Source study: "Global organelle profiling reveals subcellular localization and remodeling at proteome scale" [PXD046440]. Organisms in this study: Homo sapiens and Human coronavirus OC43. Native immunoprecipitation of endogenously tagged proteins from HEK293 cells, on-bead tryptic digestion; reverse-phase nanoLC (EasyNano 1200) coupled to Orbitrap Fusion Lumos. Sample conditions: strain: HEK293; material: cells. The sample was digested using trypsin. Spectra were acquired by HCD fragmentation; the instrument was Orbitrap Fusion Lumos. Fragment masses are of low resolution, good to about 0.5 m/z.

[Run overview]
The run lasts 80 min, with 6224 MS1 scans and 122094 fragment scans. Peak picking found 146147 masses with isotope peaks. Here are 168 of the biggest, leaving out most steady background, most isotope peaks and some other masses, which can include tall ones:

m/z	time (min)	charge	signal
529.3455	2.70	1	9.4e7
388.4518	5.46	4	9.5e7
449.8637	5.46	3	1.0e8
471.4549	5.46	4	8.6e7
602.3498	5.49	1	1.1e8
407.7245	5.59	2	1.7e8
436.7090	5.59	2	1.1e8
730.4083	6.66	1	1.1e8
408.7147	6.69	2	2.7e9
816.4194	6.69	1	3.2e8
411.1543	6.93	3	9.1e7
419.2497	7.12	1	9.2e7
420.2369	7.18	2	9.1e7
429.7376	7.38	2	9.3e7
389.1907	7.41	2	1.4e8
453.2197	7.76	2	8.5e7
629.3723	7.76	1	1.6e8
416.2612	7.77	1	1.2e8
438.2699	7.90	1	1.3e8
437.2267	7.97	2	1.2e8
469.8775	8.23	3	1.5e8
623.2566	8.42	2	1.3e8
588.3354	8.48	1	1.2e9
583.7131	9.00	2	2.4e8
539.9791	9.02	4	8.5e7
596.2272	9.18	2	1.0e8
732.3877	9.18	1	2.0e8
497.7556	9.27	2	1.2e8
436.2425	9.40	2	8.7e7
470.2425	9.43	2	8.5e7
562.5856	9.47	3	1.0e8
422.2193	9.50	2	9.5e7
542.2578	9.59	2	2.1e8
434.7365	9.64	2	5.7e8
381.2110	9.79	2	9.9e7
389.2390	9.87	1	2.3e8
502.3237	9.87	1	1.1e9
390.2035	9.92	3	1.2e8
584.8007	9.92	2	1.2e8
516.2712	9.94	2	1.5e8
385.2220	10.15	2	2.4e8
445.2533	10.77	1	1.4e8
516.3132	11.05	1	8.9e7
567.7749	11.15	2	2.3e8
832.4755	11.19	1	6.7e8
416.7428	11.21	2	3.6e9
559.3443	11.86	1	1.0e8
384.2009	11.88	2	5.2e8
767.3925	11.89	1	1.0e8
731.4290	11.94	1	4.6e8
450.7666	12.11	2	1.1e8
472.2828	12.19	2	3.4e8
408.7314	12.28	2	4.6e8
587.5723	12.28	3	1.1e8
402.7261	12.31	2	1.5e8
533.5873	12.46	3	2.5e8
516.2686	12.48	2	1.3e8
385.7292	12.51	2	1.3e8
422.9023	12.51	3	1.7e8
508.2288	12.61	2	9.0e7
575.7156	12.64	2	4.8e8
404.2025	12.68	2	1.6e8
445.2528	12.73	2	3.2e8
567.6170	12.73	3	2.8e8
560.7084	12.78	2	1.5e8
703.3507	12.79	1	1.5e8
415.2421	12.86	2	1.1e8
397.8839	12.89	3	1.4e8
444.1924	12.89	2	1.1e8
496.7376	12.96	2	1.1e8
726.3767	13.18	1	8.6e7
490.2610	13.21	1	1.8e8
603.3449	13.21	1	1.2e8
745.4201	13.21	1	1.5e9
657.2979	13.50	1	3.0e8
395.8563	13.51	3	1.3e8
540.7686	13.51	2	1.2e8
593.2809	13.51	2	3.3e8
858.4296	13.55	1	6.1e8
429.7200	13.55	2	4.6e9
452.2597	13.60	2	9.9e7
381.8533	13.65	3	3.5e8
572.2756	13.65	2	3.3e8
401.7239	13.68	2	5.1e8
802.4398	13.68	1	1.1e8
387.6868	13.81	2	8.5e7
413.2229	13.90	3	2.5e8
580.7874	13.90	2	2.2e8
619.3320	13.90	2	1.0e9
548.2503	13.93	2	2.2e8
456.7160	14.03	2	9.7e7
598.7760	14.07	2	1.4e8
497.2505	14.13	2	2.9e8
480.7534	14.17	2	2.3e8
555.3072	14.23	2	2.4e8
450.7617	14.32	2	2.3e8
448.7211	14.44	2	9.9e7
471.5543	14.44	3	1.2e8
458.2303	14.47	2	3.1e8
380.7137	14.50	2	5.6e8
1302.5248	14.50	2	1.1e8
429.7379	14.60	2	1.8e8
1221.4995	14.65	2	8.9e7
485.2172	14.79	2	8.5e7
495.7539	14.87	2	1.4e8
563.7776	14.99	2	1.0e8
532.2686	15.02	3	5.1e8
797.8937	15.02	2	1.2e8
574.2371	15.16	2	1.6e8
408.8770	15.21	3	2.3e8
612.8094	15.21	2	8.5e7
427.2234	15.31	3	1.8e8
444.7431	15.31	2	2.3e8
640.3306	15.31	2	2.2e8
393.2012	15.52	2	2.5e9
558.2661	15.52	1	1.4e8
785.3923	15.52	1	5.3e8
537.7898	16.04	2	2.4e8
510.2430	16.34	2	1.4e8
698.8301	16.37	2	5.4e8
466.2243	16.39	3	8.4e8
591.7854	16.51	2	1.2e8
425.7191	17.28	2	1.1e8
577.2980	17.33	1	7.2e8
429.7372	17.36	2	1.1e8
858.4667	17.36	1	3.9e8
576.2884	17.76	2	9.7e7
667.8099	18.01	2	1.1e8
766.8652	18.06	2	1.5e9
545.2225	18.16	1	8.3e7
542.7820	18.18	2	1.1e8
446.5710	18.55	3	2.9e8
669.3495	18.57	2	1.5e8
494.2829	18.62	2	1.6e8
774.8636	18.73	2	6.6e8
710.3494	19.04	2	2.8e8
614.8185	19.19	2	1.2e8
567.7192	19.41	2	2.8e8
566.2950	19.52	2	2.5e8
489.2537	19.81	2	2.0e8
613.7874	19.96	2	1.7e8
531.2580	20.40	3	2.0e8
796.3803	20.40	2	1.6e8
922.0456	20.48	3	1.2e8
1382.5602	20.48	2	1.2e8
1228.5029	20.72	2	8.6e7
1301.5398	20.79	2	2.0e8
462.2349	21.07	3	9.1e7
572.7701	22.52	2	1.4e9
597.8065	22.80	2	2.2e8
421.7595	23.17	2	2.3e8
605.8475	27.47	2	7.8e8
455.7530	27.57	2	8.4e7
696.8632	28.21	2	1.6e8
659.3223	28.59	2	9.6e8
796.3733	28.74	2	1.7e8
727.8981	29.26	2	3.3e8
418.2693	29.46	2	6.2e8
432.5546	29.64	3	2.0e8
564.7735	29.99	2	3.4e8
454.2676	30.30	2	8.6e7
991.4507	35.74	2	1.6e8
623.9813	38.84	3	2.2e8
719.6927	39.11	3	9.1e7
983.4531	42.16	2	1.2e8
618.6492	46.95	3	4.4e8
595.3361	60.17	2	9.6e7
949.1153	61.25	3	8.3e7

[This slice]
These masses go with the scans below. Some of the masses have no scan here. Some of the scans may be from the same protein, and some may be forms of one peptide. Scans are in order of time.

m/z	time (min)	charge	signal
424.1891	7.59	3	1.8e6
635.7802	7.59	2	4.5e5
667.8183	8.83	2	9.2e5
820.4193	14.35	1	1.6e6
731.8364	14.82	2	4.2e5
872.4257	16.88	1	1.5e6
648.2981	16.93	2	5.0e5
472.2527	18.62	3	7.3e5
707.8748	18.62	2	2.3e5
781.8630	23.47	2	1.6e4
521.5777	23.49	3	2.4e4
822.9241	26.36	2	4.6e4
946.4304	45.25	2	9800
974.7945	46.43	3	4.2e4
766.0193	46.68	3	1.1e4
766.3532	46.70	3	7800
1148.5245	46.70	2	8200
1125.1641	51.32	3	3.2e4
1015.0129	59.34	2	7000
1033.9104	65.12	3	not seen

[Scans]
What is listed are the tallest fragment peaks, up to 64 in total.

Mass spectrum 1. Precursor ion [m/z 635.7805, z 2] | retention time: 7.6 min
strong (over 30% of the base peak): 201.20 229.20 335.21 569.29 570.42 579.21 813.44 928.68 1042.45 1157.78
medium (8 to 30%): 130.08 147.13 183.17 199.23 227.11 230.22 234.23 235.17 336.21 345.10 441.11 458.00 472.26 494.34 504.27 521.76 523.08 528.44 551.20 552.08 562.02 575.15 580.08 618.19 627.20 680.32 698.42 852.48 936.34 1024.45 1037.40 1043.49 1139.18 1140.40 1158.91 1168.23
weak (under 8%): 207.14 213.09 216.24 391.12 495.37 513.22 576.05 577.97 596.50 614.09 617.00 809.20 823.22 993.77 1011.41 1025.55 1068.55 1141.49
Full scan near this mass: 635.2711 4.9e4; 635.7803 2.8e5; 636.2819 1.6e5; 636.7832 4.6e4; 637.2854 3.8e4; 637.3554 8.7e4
Identified fragments: 147.13 y1 +K, 234.23 y2 +S, 335.21 y3 +T, 472.26 y4 +H, 569.29 y5 +P, 698.42 y6 +E, 813.44 y7 +D, 928.68 y8 +D, 1042.45 y9 +N, 521.76 y9++, 1157.78 y10 +D, 579.21 y10++, 229.20 b2 +ID, 936.34 b8, 1037.40 b9 +T, 130.08 y1-NH3, 216.24 y2-H2O, 680.32 y6-H2O, 1024.45 y9-H2O, 441.11 b4-NH3, 201.20 a2, 570.42 y5 isotope, 1043.49 y9 isotope, 1158.91 y10 isotope
Proposed peptide: IDNDDEPHTSK
Posterior probability: 99%
Protein: Inositol hexakisphosphate and diphosphoinositol-pentakisphosphate kinase 2 (PPIP5K2, O43314)

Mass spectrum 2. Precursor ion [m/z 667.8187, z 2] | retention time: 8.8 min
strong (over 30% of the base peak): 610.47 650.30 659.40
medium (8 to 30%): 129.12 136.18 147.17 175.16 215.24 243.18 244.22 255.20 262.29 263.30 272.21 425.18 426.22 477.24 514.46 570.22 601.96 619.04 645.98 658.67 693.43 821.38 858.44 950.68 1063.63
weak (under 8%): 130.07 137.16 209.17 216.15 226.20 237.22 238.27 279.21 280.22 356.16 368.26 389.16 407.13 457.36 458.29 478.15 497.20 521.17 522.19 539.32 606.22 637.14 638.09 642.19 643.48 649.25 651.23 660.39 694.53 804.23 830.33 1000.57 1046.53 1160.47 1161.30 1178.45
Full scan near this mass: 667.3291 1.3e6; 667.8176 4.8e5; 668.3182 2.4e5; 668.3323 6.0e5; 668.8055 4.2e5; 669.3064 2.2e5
Identified fragments: 175.16 y1 +R, 477.24 y4 +STN, 606.22 y5 +E, 693.43 y6 +S, 821.38 y7 +Q, 950.68 y8 +E, 1063.63 y9 +L, 610.47 y10++ +R, 272.21 b2 +DR, 514.46 b4 +LE, 642.19 b5 +Q, 858.44 b7 +SE, 1160.47 b10 +STN, 255.20 b2-NH3, 368.26 b3-NH3, 497.20 b4-NH3, 658.67 parent-H2O++, 478.15 y4 isotope, 694.53 y6 isotope, 1161.30 b10 isotope
Proposed peptide: DRLEQSESTNR
Posterior probability: 99%
Protein: Outer dense fiber protein 2 (ODF2, Q5BJF6)

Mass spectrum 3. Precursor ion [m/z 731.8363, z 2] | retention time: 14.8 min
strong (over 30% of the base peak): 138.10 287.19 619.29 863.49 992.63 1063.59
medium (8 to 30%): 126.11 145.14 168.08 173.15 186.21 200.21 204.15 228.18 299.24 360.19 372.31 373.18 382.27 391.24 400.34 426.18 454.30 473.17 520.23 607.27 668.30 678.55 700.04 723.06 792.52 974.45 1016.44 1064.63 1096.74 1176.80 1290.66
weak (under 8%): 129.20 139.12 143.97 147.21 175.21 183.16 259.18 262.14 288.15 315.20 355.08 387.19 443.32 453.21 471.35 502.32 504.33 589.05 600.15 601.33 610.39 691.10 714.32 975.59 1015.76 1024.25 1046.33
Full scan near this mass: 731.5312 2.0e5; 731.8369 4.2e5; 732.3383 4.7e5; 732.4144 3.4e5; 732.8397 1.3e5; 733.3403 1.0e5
Identified fragments: 147.21 y1 +K, 262.14 y2 +D, 391.24 y3 +E, 520.23 y4 +E, 607.27 y5 +S, 678.55 y6 +A, 792.52 y7 +N, 863.49 y8 +A, 992.63 y9 +E, 1063.59 y10 +A, 1176.80 y11 +L, 589.05 y11++, 1290.66 y12 +N, 173.15 b2 +TA, 287.19 b3 +N, 400.34 b4 +L, 471.35 b5 +A, 129.20 y1-H2O, 502.32 y4-H2O, 974.45 y9-H2O, 382.27 b4-H2O, 453.21 b5-H2O, 454.30 b5-NH3, 145.14 a2, 259.18 a3, 372.31 a4, 443.32 a5, 723.06 parent-H2O++, 1064.63 y10 isotope
Proposed peptide: TANLAEANASEEDK
Posterior probability: 99%
Protein: E3 ubiquitin-protein ligase RBBP6 (RBBP6, Q7Z6E9)

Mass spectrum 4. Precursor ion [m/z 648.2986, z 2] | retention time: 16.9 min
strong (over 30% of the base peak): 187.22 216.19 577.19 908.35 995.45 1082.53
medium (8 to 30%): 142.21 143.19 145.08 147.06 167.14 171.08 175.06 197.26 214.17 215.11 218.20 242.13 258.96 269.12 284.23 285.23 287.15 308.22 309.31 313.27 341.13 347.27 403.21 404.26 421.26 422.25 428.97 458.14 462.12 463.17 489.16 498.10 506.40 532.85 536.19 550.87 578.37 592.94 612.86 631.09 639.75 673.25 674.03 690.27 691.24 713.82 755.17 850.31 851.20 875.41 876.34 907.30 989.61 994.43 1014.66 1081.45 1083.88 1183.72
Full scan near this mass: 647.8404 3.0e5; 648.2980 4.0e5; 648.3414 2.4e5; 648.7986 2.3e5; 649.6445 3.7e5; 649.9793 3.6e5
Identified fragments: 175.06 y1 +R, 347.27 y3 +AT, 462.12 y4 +D, 577.19 y5 +D, 690.27 y6 +I, 850.31 y7 +C(cam), 907.30 y8 +G, 994.43 y9 +S, 1081.45 y10 +S, 215.11 b2 +LT, 673.25 y6-NH3, 284.23 b3-H2O, 187.22 a2, 578.37 y5 isotope
Proposed peptide: LTSSGC(cam)IDDATR
Posterior probability: 99%
Protein: Inositol hexakisphosphate and diphosphoinositol-pentakisphosphate kinase 2 (PPIP5K2, O43314)

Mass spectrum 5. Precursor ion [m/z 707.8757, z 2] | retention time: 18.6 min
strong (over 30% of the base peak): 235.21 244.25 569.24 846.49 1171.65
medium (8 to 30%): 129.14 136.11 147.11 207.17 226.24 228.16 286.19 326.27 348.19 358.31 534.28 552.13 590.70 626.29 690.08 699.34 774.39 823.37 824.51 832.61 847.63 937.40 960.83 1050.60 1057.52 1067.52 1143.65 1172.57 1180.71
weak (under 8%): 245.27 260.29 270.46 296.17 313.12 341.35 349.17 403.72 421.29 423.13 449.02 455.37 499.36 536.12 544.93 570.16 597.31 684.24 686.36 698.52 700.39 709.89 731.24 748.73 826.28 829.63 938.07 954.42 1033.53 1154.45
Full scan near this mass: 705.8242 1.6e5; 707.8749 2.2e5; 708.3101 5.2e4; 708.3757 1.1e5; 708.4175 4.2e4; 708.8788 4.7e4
Identified fragments: 147.11 y1 +K, 244.25 y2 +P, 358.31 y3 +N, 569.24 y5 +PN, 684.24 y6 +D, 954.42 y8 +NR, 1067.52 y9 +L, 534.28 y9++, 1180.71 y10 +I, 235.21 b2 +YA, 348.19 b3 +I, 846.49 b7, 1057.52 b9 +PN, 1171.65 b10 +N, 129.14 y1-H2O, 226.24 y2-H2O, 341.35 y3-NH3, 455.37 y4-NH3, 823.37 y7-NH3, 937.40 y8-NH3, 1050.60 y9-NH3, 207.17 a2, 1143.65 a10, 570.16 y5 isotope, 847.63 b7 isotope, 1172.57 b10 isotope
Proposed peptide: YAILNRDPNNPK
Posterior probability: 99%
Protein: Inositol hexakisphosphate and diphosphoinositol-pentakisphosphate kinase 2 (PPIP5K2, O43314)

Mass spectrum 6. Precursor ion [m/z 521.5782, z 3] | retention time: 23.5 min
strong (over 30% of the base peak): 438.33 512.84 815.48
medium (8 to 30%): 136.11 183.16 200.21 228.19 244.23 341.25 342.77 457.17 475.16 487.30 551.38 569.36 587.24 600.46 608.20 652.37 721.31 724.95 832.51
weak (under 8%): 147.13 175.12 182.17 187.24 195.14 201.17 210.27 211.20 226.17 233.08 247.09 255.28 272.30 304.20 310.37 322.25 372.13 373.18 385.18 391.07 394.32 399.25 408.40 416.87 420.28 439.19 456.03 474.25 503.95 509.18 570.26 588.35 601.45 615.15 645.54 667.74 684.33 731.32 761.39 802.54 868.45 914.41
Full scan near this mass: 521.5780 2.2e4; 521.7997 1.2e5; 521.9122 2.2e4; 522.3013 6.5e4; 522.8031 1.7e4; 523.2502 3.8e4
Identified fragments: 175.12 y1 +R, 272.30 y2 +P, 487.30 y4 +SQ, 244.23 y4++, 600.46 y5 +L, 731.32 y6 +M, 802.54 y7 +A, 385.18 b3 +SHC(cam), 761.39 b6 +FTQ, 832.51 b7 +A, 416.87 b7++, 457.17 y8-H2O++ or y8-NH3++, 601.45 y5 isotope
Proposed peptide: SHC(cam)FTQAMLSQPR
Posterior probability: 99%
Protein: Phosphatidylethanolamine N-methyltransferase (PEMT, Q9UBM1)

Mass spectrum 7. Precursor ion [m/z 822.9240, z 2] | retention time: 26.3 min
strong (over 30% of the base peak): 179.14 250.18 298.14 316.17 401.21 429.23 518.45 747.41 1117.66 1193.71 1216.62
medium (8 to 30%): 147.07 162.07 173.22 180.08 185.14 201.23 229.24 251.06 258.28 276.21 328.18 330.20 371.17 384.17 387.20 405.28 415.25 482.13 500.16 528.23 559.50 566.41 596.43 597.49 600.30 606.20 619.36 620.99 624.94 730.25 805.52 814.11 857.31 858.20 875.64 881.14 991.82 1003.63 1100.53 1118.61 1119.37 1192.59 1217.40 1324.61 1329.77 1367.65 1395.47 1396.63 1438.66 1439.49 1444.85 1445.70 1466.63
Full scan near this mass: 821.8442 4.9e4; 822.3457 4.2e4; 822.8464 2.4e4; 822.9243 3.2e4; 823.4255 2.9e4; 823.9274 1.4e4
Identified fragments: 147.07 y1 +K, 276.21 y2 +E, 405.28 y3 +E, 518.45 y4 +L, 619.36 y5 +T, 747.41 y6 +Q, 1003.63 y8 +QQ, 1117.66 y9 +N, 559.50 y9++, 1216.62 y10 +V, 1329.77 y11 +L, 1444.85 y12 +D, 201.23 b2 +VT, 316.17 b3 +D, 429.23 b4 +L, 528.23 b5 +V, 258.28 y2-H2O, 387.20 y3-H2O, 1100.53 y9-NH3, 298.14 b3-H2O, 173.22 a2, 401.21 a4, 814.11 parent-H2O++, 1118.61 y9 isotope, 1445.70 y12 isotope
Proposed peptide: VTDLVNQQQTLEEK
Posterior probability: 99%
Protein: Outer dense fiber protein 2 (ODF2, Q5BJF6)

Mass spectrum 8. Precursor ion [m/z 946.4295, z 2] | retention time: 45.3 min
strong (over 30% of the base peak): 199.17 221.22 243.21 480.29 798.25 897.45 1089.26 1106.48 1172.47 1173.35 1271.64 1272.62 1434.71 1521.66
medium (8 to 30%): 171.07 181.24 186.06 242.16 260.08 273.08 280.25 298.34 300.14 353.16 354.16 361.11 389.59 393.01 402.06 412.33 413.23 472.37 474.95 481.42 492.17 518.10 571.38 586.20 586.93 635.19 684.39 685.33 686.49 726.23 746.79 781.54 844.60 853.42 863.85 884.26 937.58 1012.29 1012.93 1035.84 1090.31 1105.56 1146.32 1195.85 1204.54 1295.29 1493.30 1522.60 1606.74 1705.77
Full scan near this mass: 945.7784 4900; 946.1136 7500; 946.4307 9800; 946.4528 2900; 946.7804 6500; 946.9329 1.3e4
Identified fragments: 480.29 y4, 684.39 y6 +GF, 798.25 y7 +N, 897.45 y8 +V, 1172.47 y10 +C(cam)D, 586.93 y10++, 1271.64 y11 +V, 1434.71 y12 +Y, 1521.66 y13 +S, 186.06 b2 +AN, 243.21 b3 +G, 353.16 b4-H2O, 937.58 parent-H2O++, 481.42 y4 isotope, 1173.35 y10 isotope, 1272.62 y11 isotope, 1522.60 y13 isotope
Proposed peptide: ANGQSYVC(cam)DVNGFSFVK
Posterior probability: 90%
Protein: Inositol hexakisphosphate and diphosphoinositol-pentakisphosphate kinase 2 (PPIP5K2, O43314)

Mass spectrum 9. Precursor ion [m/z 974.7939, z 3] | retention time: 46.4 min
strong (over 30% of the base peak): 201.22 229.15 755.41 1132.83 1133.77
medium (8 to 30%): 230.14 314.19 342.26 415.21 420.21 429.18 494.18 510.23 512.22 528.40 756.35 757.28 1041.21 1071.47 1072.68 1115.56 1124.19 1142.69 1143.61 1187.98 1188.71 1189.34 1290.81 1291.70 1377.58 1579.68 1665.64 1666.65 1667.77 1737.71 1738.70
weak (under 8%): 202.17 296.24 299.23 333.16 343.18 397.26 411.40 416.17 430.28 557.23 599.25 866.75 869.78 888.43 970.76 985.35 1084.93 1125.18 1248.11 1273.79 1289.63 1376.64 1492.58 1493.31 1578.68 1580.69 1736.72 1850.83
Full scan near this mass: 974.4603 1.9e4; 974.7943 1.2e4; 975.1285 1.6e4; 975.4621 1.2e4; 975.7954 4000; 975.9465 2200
Identified fragments: 333.16 y2 +WK, 420.21 y3 +S, 557.23 y4 +H, 985.35 y8, 1290.81 y11 +FAS, 1377.58 y12 +S, 1492.58 y13 +D, 1579.68 y14 +S, 1666.65 y15 +S, 1737.71 y16 +A, 869.78 y16++, 1041.21 y19++ +ETL, 229.15 b2 +DL, 342.26 b3 +L, 429.18 b4 +S, 1187.98 y22-H2O++, 411.40 b4-H2O, 512.22 b5-H2O, 201.22 a2, 314.19 a3, 755.41 y6 or b7, 1072.68 b10 or y9, 1124.19 b22-H2O++ or y21-H2O++, 1132.83 y21++ or b22++, 1580.69 y14 isotope, 1667.77 y15 isotope, 1738.70 y16 isotope
Proposed peptide: DLLSTQPSETLASSDSFASTQ(deam)PTHSWK
Posterior probability: 70%
Also possible: DLLSTQPSETLASSDSFASTQPTHSWK via the M+1 peak - 15%
A deamidated peptide is hard to tell from a heavier isotope of the unmodified one.
Protein: Survival of motor neuron-related-splicing factor 30 (SMNDC1, O75940)

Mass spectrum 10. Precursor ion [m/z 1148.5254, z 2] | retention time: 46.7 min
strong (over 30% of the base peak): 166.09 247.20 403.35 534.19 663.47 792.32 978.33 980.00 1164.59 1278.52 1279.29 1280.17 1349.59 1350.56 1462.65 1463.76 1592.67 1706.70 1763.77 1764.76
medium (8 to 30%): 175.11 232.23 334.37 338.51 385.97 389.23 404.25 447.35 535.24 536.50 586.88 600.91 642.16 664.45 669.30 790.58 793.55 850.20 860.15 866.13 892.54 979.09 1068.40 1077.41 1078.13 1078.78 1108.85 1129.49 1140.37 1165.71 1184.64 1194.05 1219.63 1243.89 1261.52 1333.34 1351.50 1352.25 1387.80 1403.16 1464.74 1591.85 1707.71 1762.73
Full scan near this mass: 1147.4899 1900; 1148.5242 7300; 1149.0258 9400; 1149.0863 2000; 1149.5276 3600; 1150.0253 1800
Identified fragments: 175.11 y1 +R, 232.23 y2 +G, 447.35 y4 +SQ, 792.32 y7 +EES, 978.33 y8 +W, 1077.41 y9 +V, 1164.59 y10 +S, 1278.52 y11 +N, 1349.59 y12 +A, 1462.65 y13 +L, 1591.85 y14 +E, 247.20 b2 +VM(ox), 1219.63 b12, 1261.52 y11-NH3, 534.19 y5 or b5, 1762.73 y16 or b16, 1165.71 y10 isotope, 1350.56 y12 isotope
Proposed peptide: VM(ox)SSIGNELANSVWEESSQGR
Posterior probability: 99%
Protein: Arf-GAP with GTPase, ANK repeat and PH domain-containing protein 1 (AGAP1, Q9UPQ3)

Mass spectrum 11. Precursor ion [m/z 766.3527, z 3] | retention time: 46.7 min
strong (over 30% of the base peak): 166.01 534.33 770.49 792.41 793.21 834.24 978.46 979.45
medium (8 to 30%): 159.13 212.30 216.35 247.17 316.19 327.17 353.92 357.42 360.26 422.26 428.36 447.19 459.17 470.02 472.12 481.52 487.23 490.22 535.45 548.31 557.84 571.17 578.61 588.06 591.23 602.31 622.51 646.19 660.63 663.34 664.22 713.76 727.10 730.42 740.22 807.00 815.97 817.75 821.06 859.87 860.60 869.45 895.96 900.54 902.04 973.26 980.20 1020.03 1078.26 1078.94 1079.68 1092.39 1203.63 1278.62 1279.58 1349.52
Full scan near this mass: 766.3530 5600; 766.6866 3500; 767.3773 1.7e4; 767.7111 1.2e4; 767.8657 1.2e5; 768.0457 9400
Identified fragments: 360.26 y3 +QGR, 447.19 y4 +S, 663.34 y6 +ES, 792.41 y7 +E, 978.46 y8 +W, 1278.62 y11 +NSV, 1349.52 y12 +A, 247.17 b2 +VM(ox), 591.23 b6, 834.24 b8 +NE, 817.75 b15++, 316.19 b3-H2O, 557.84 b11-H2O++, 534.33 y5 or b5, 159.13 immonium W, 979.45 y8 isotope, 1279.58 y11 isotope
Proposed peptide: VM(ox)SSIGNELANSVWEESSQGR via the M+1 peak
Posterior probability: 85%
Also possible: VM(ox)SSIGNELAN(deam)SVWEESSQGR - 10%
A deamidated peptide is hard to tell from a heavier isotope of the unmodified one.
Protein: Arf-GAP with GTPase, ANK repeat and PH domain-containing protein 1 (AGAP1, Q9UPQ3)

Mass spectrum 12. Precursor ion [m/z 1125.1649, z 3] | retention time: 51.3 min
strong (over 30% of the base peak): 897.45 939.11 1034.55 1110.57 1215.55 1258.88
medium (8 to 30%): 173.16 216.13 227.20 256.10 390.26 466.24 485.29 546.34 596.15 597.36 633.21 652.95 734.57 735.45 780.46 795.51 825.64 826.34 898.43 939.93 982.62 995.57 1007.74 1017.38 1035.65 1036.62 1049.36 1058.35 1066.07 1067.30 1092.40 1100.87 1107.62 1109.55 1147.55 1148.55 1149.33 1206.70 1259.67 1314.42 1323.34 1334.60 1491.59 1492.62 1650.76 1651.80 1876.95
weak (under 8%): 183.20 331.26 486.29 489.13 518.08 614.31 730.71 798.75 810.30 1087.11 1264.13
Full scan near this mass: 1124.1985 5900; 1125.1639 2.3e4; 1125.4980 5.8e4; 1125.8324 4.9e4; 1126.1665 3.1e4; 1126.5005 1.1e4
Identified fragments: 390.26 y4, 489.13 y5 +V, 546.34 y6 +G, 734.57 y8 +TS, 897.45 y9 +Y, 1034.55 y10 +H, 518.08 y10++, 1147.55 y11 +L, 825.64 y16++, 1215.55 y23++, 173.16 b2 +TA, 1109.55 y22-H3PO4++, 256.10 b3-H2O, 485.29 b5-H2O, 614.31 b6-H2O, 735.45 y8 isotope, 898.43 y9 isotope, 1035.65 y10 isotope, 1148.55 y11 isotope
Proposed peptide: TATNDEESPLSVSS(ph)PEGTGTWLHYTSGVGTGR
Posterior probability: 60%
Also possible: TATNDEESPLSVS(ph)SPEGTGTWLHYTSGVGTGR - 20%
Positional isomers that this scan does not fully resolve.
Protein: Inositol hexakisphosphate and diphosphoinositol-pentakisphosphate kinase 2 (PPIP5K2, O43314), if the peptide is right

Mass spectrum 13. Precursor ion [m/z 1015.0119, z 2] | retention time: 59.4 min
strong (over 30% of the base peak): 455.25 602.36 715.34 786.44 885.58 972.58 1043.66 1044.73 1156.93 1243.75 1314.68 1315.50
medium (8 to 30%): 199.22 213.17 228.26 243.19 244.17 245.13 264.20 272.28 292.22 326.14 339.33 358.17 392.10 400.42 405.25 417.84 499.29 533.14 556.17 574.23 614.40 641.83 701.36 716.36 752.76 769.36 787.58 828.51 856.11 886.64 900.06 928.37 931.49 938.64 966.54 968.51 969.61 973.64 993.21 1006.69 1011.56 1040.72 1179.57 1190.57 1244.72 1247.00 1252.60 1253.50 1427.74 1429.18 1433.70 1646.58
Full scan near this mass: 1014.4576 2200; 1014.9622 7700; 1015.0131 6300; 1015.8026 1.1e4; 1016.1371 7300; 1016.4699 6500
Identified fragments: 400.42 y3 +PRK, 499.29 y4 +V, 614.40 y5 +D, 701.36 y6 +S, 885.58 y8 +PS, 972.58 y9 +S, 1043.66 y10 +A, 1156.93 y11 +I, 1243.75 y12 +S, 1314.68 y13 +A, 1427.74 y14 +L, 326.14 b3 +(pyro)-QVD, 455.25 b4 +E, 602.36 b5 +F, 715.34 b6 +L, 786.44 b7 +A, 769.36 b7-NH3, 968.51 b9-H2O, 969.61 b9-NH3, 574.23 a5, 716.36 b6 isotope, 787.58 b7 isotope, 886.64 y8 isotope, 973.64 y9 isotope, 1044.73 y10 isotope, 1244.72 y12 isotope, 1315.50 y13 isotope
Proposed peptide: (pyro)-QVDEFLASIASPSSDVPRK
Posterior probability: 99%
Protein: Inositol hexakisphosphate and diphosphoinositol-pentakisphosphate kinase 2 (PPIP5K2, O43314)

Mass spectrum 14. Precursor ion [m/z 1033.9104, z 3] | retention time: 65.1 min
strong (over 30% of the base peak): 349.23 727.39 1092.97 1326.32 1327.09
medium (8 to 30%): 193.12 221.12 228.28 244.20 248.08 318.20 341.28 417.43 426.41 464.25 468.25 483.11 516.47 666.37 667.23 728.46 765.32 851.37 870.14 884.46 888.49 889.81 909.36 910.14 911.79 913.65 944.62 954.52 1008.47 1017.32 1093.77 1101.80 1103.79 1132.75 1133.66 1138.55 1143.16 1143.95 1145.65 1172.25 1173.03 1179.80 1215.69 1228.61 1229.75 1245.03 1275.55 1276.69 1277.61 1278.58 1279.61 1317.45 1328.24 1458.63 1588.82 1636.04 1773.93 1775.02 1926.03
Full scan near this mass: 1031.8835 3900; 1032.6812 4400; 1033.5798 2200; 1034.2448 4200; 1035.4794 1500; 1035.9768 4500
Identified fragments: 727.39 y7, 1138.55 y11, 1588.82 y15, 1775.02 y17 +GQ(deam), 888.49 y17++, 944.62 y18++ +L, 1092.97 y21++ +PSL, 1143.95 y22++ +T, 1172.25 y23++ +G, 1228.61 y24++ +L, 1278.58 y25++ +V, 1327.09 y26++ +P, 221.12 b2 +GY, 349.23 b3 +Q, 193.12 a2, 728.46 y7 isotope
Proposed peptide: GYQVPVLGTPSLLGQ(deam)SLLHGQLIPTTGPVR
Posterior probability: 75%
Also possible: GYQVPVLGTPSLLGQSLLHGQ(deam)LIPTTGPVR - 5%
Positional isomers that this scan does not fully resolve.
Protein: E3 ubiquitin-protein ligase RBBP6 (RBBP6, Q7Z6E9), if the peptide is right

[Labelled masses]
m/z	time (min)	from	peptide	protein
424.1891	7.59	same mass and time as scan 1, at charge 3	IDNDDEPHTSK	PPIP5K2
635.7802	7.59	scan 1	IDNDDEPHTSK	PPIP5K2
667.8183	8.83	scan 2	DRLEQSESTNR	ODF2
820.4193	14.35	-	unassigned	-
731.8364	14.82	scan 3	TANLAEANASEEDK	RBBP6
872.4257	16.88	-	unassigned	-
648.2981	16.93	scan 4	LTSSGC(cam)IDDATR	PPIP5K2
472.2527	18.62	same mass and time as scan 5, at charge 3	YAILNRDPNNPK	PPIP5K2
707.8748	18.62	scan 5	YAILNRDPNNPK	PPIP5K2
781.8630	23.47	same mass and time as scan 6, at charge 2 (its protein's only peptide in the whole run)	SHC(cam)FTQAMLSQPR	PEMT (rests on one peptide)
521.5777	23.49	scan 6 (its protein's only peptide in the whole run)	SHC(cam)FTQAMLSQPR	PEMT (rests on one peptide)
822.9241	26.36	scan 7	VTDLVNQQQTLEEK	ODF2
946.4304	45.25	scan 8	ANGQSYVC(cam)DVNGFSFVK	PPIP5K2
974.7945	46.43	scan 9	DLLSTQPSETLASSDSFASTQ(deam)PTHSWK (uncertain)	SMNDC1
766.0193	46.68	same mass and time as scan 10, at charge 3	VM(ox)SSIGNELANSVWEESSQGR	AGAP1
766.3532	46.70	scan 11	VM(ox)SSIGNELANSVWEESSQGR via the M+1 peak	AGAP1
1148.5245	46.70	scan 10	VM(ox)SSIGNELANSVWEESSQGR	AGAP1
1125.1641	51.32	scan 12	TATNDEESPLSVSS(ph)PEGTGTWLHYTSGVGTGR (uncertain)	PPIP5K2, if the peptide is right
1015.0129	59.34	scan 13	(pyro)-QVDEFLASIASPSSDVPRK	PPIP5K2
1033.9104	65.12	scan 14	GYQVPVLGTPSLLGQ(deam)SLLHGQLIPTTGPVR (uncertain)	RBBP6, if the peptide is right

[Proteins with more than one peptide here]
- Scans 1, 4, 5, 8 and 13: 5 peptides of Inositol hexakisphosphate and diphosphoinositol-pentakisphosphate kinase 2 (PPIP5K2, O43314). These scans cover residues 151-162, 313-329, 927-937, 1089-1100 and 1142-1160 of its 1243 residues. Scan 12 may belong here too.
- Scans 2 and 7: 2 peptides of Outer dense fiber protein 2 (ODF2, Q5BJF6). These scans cover residues 469-482 and 781-791 of its 829 residues.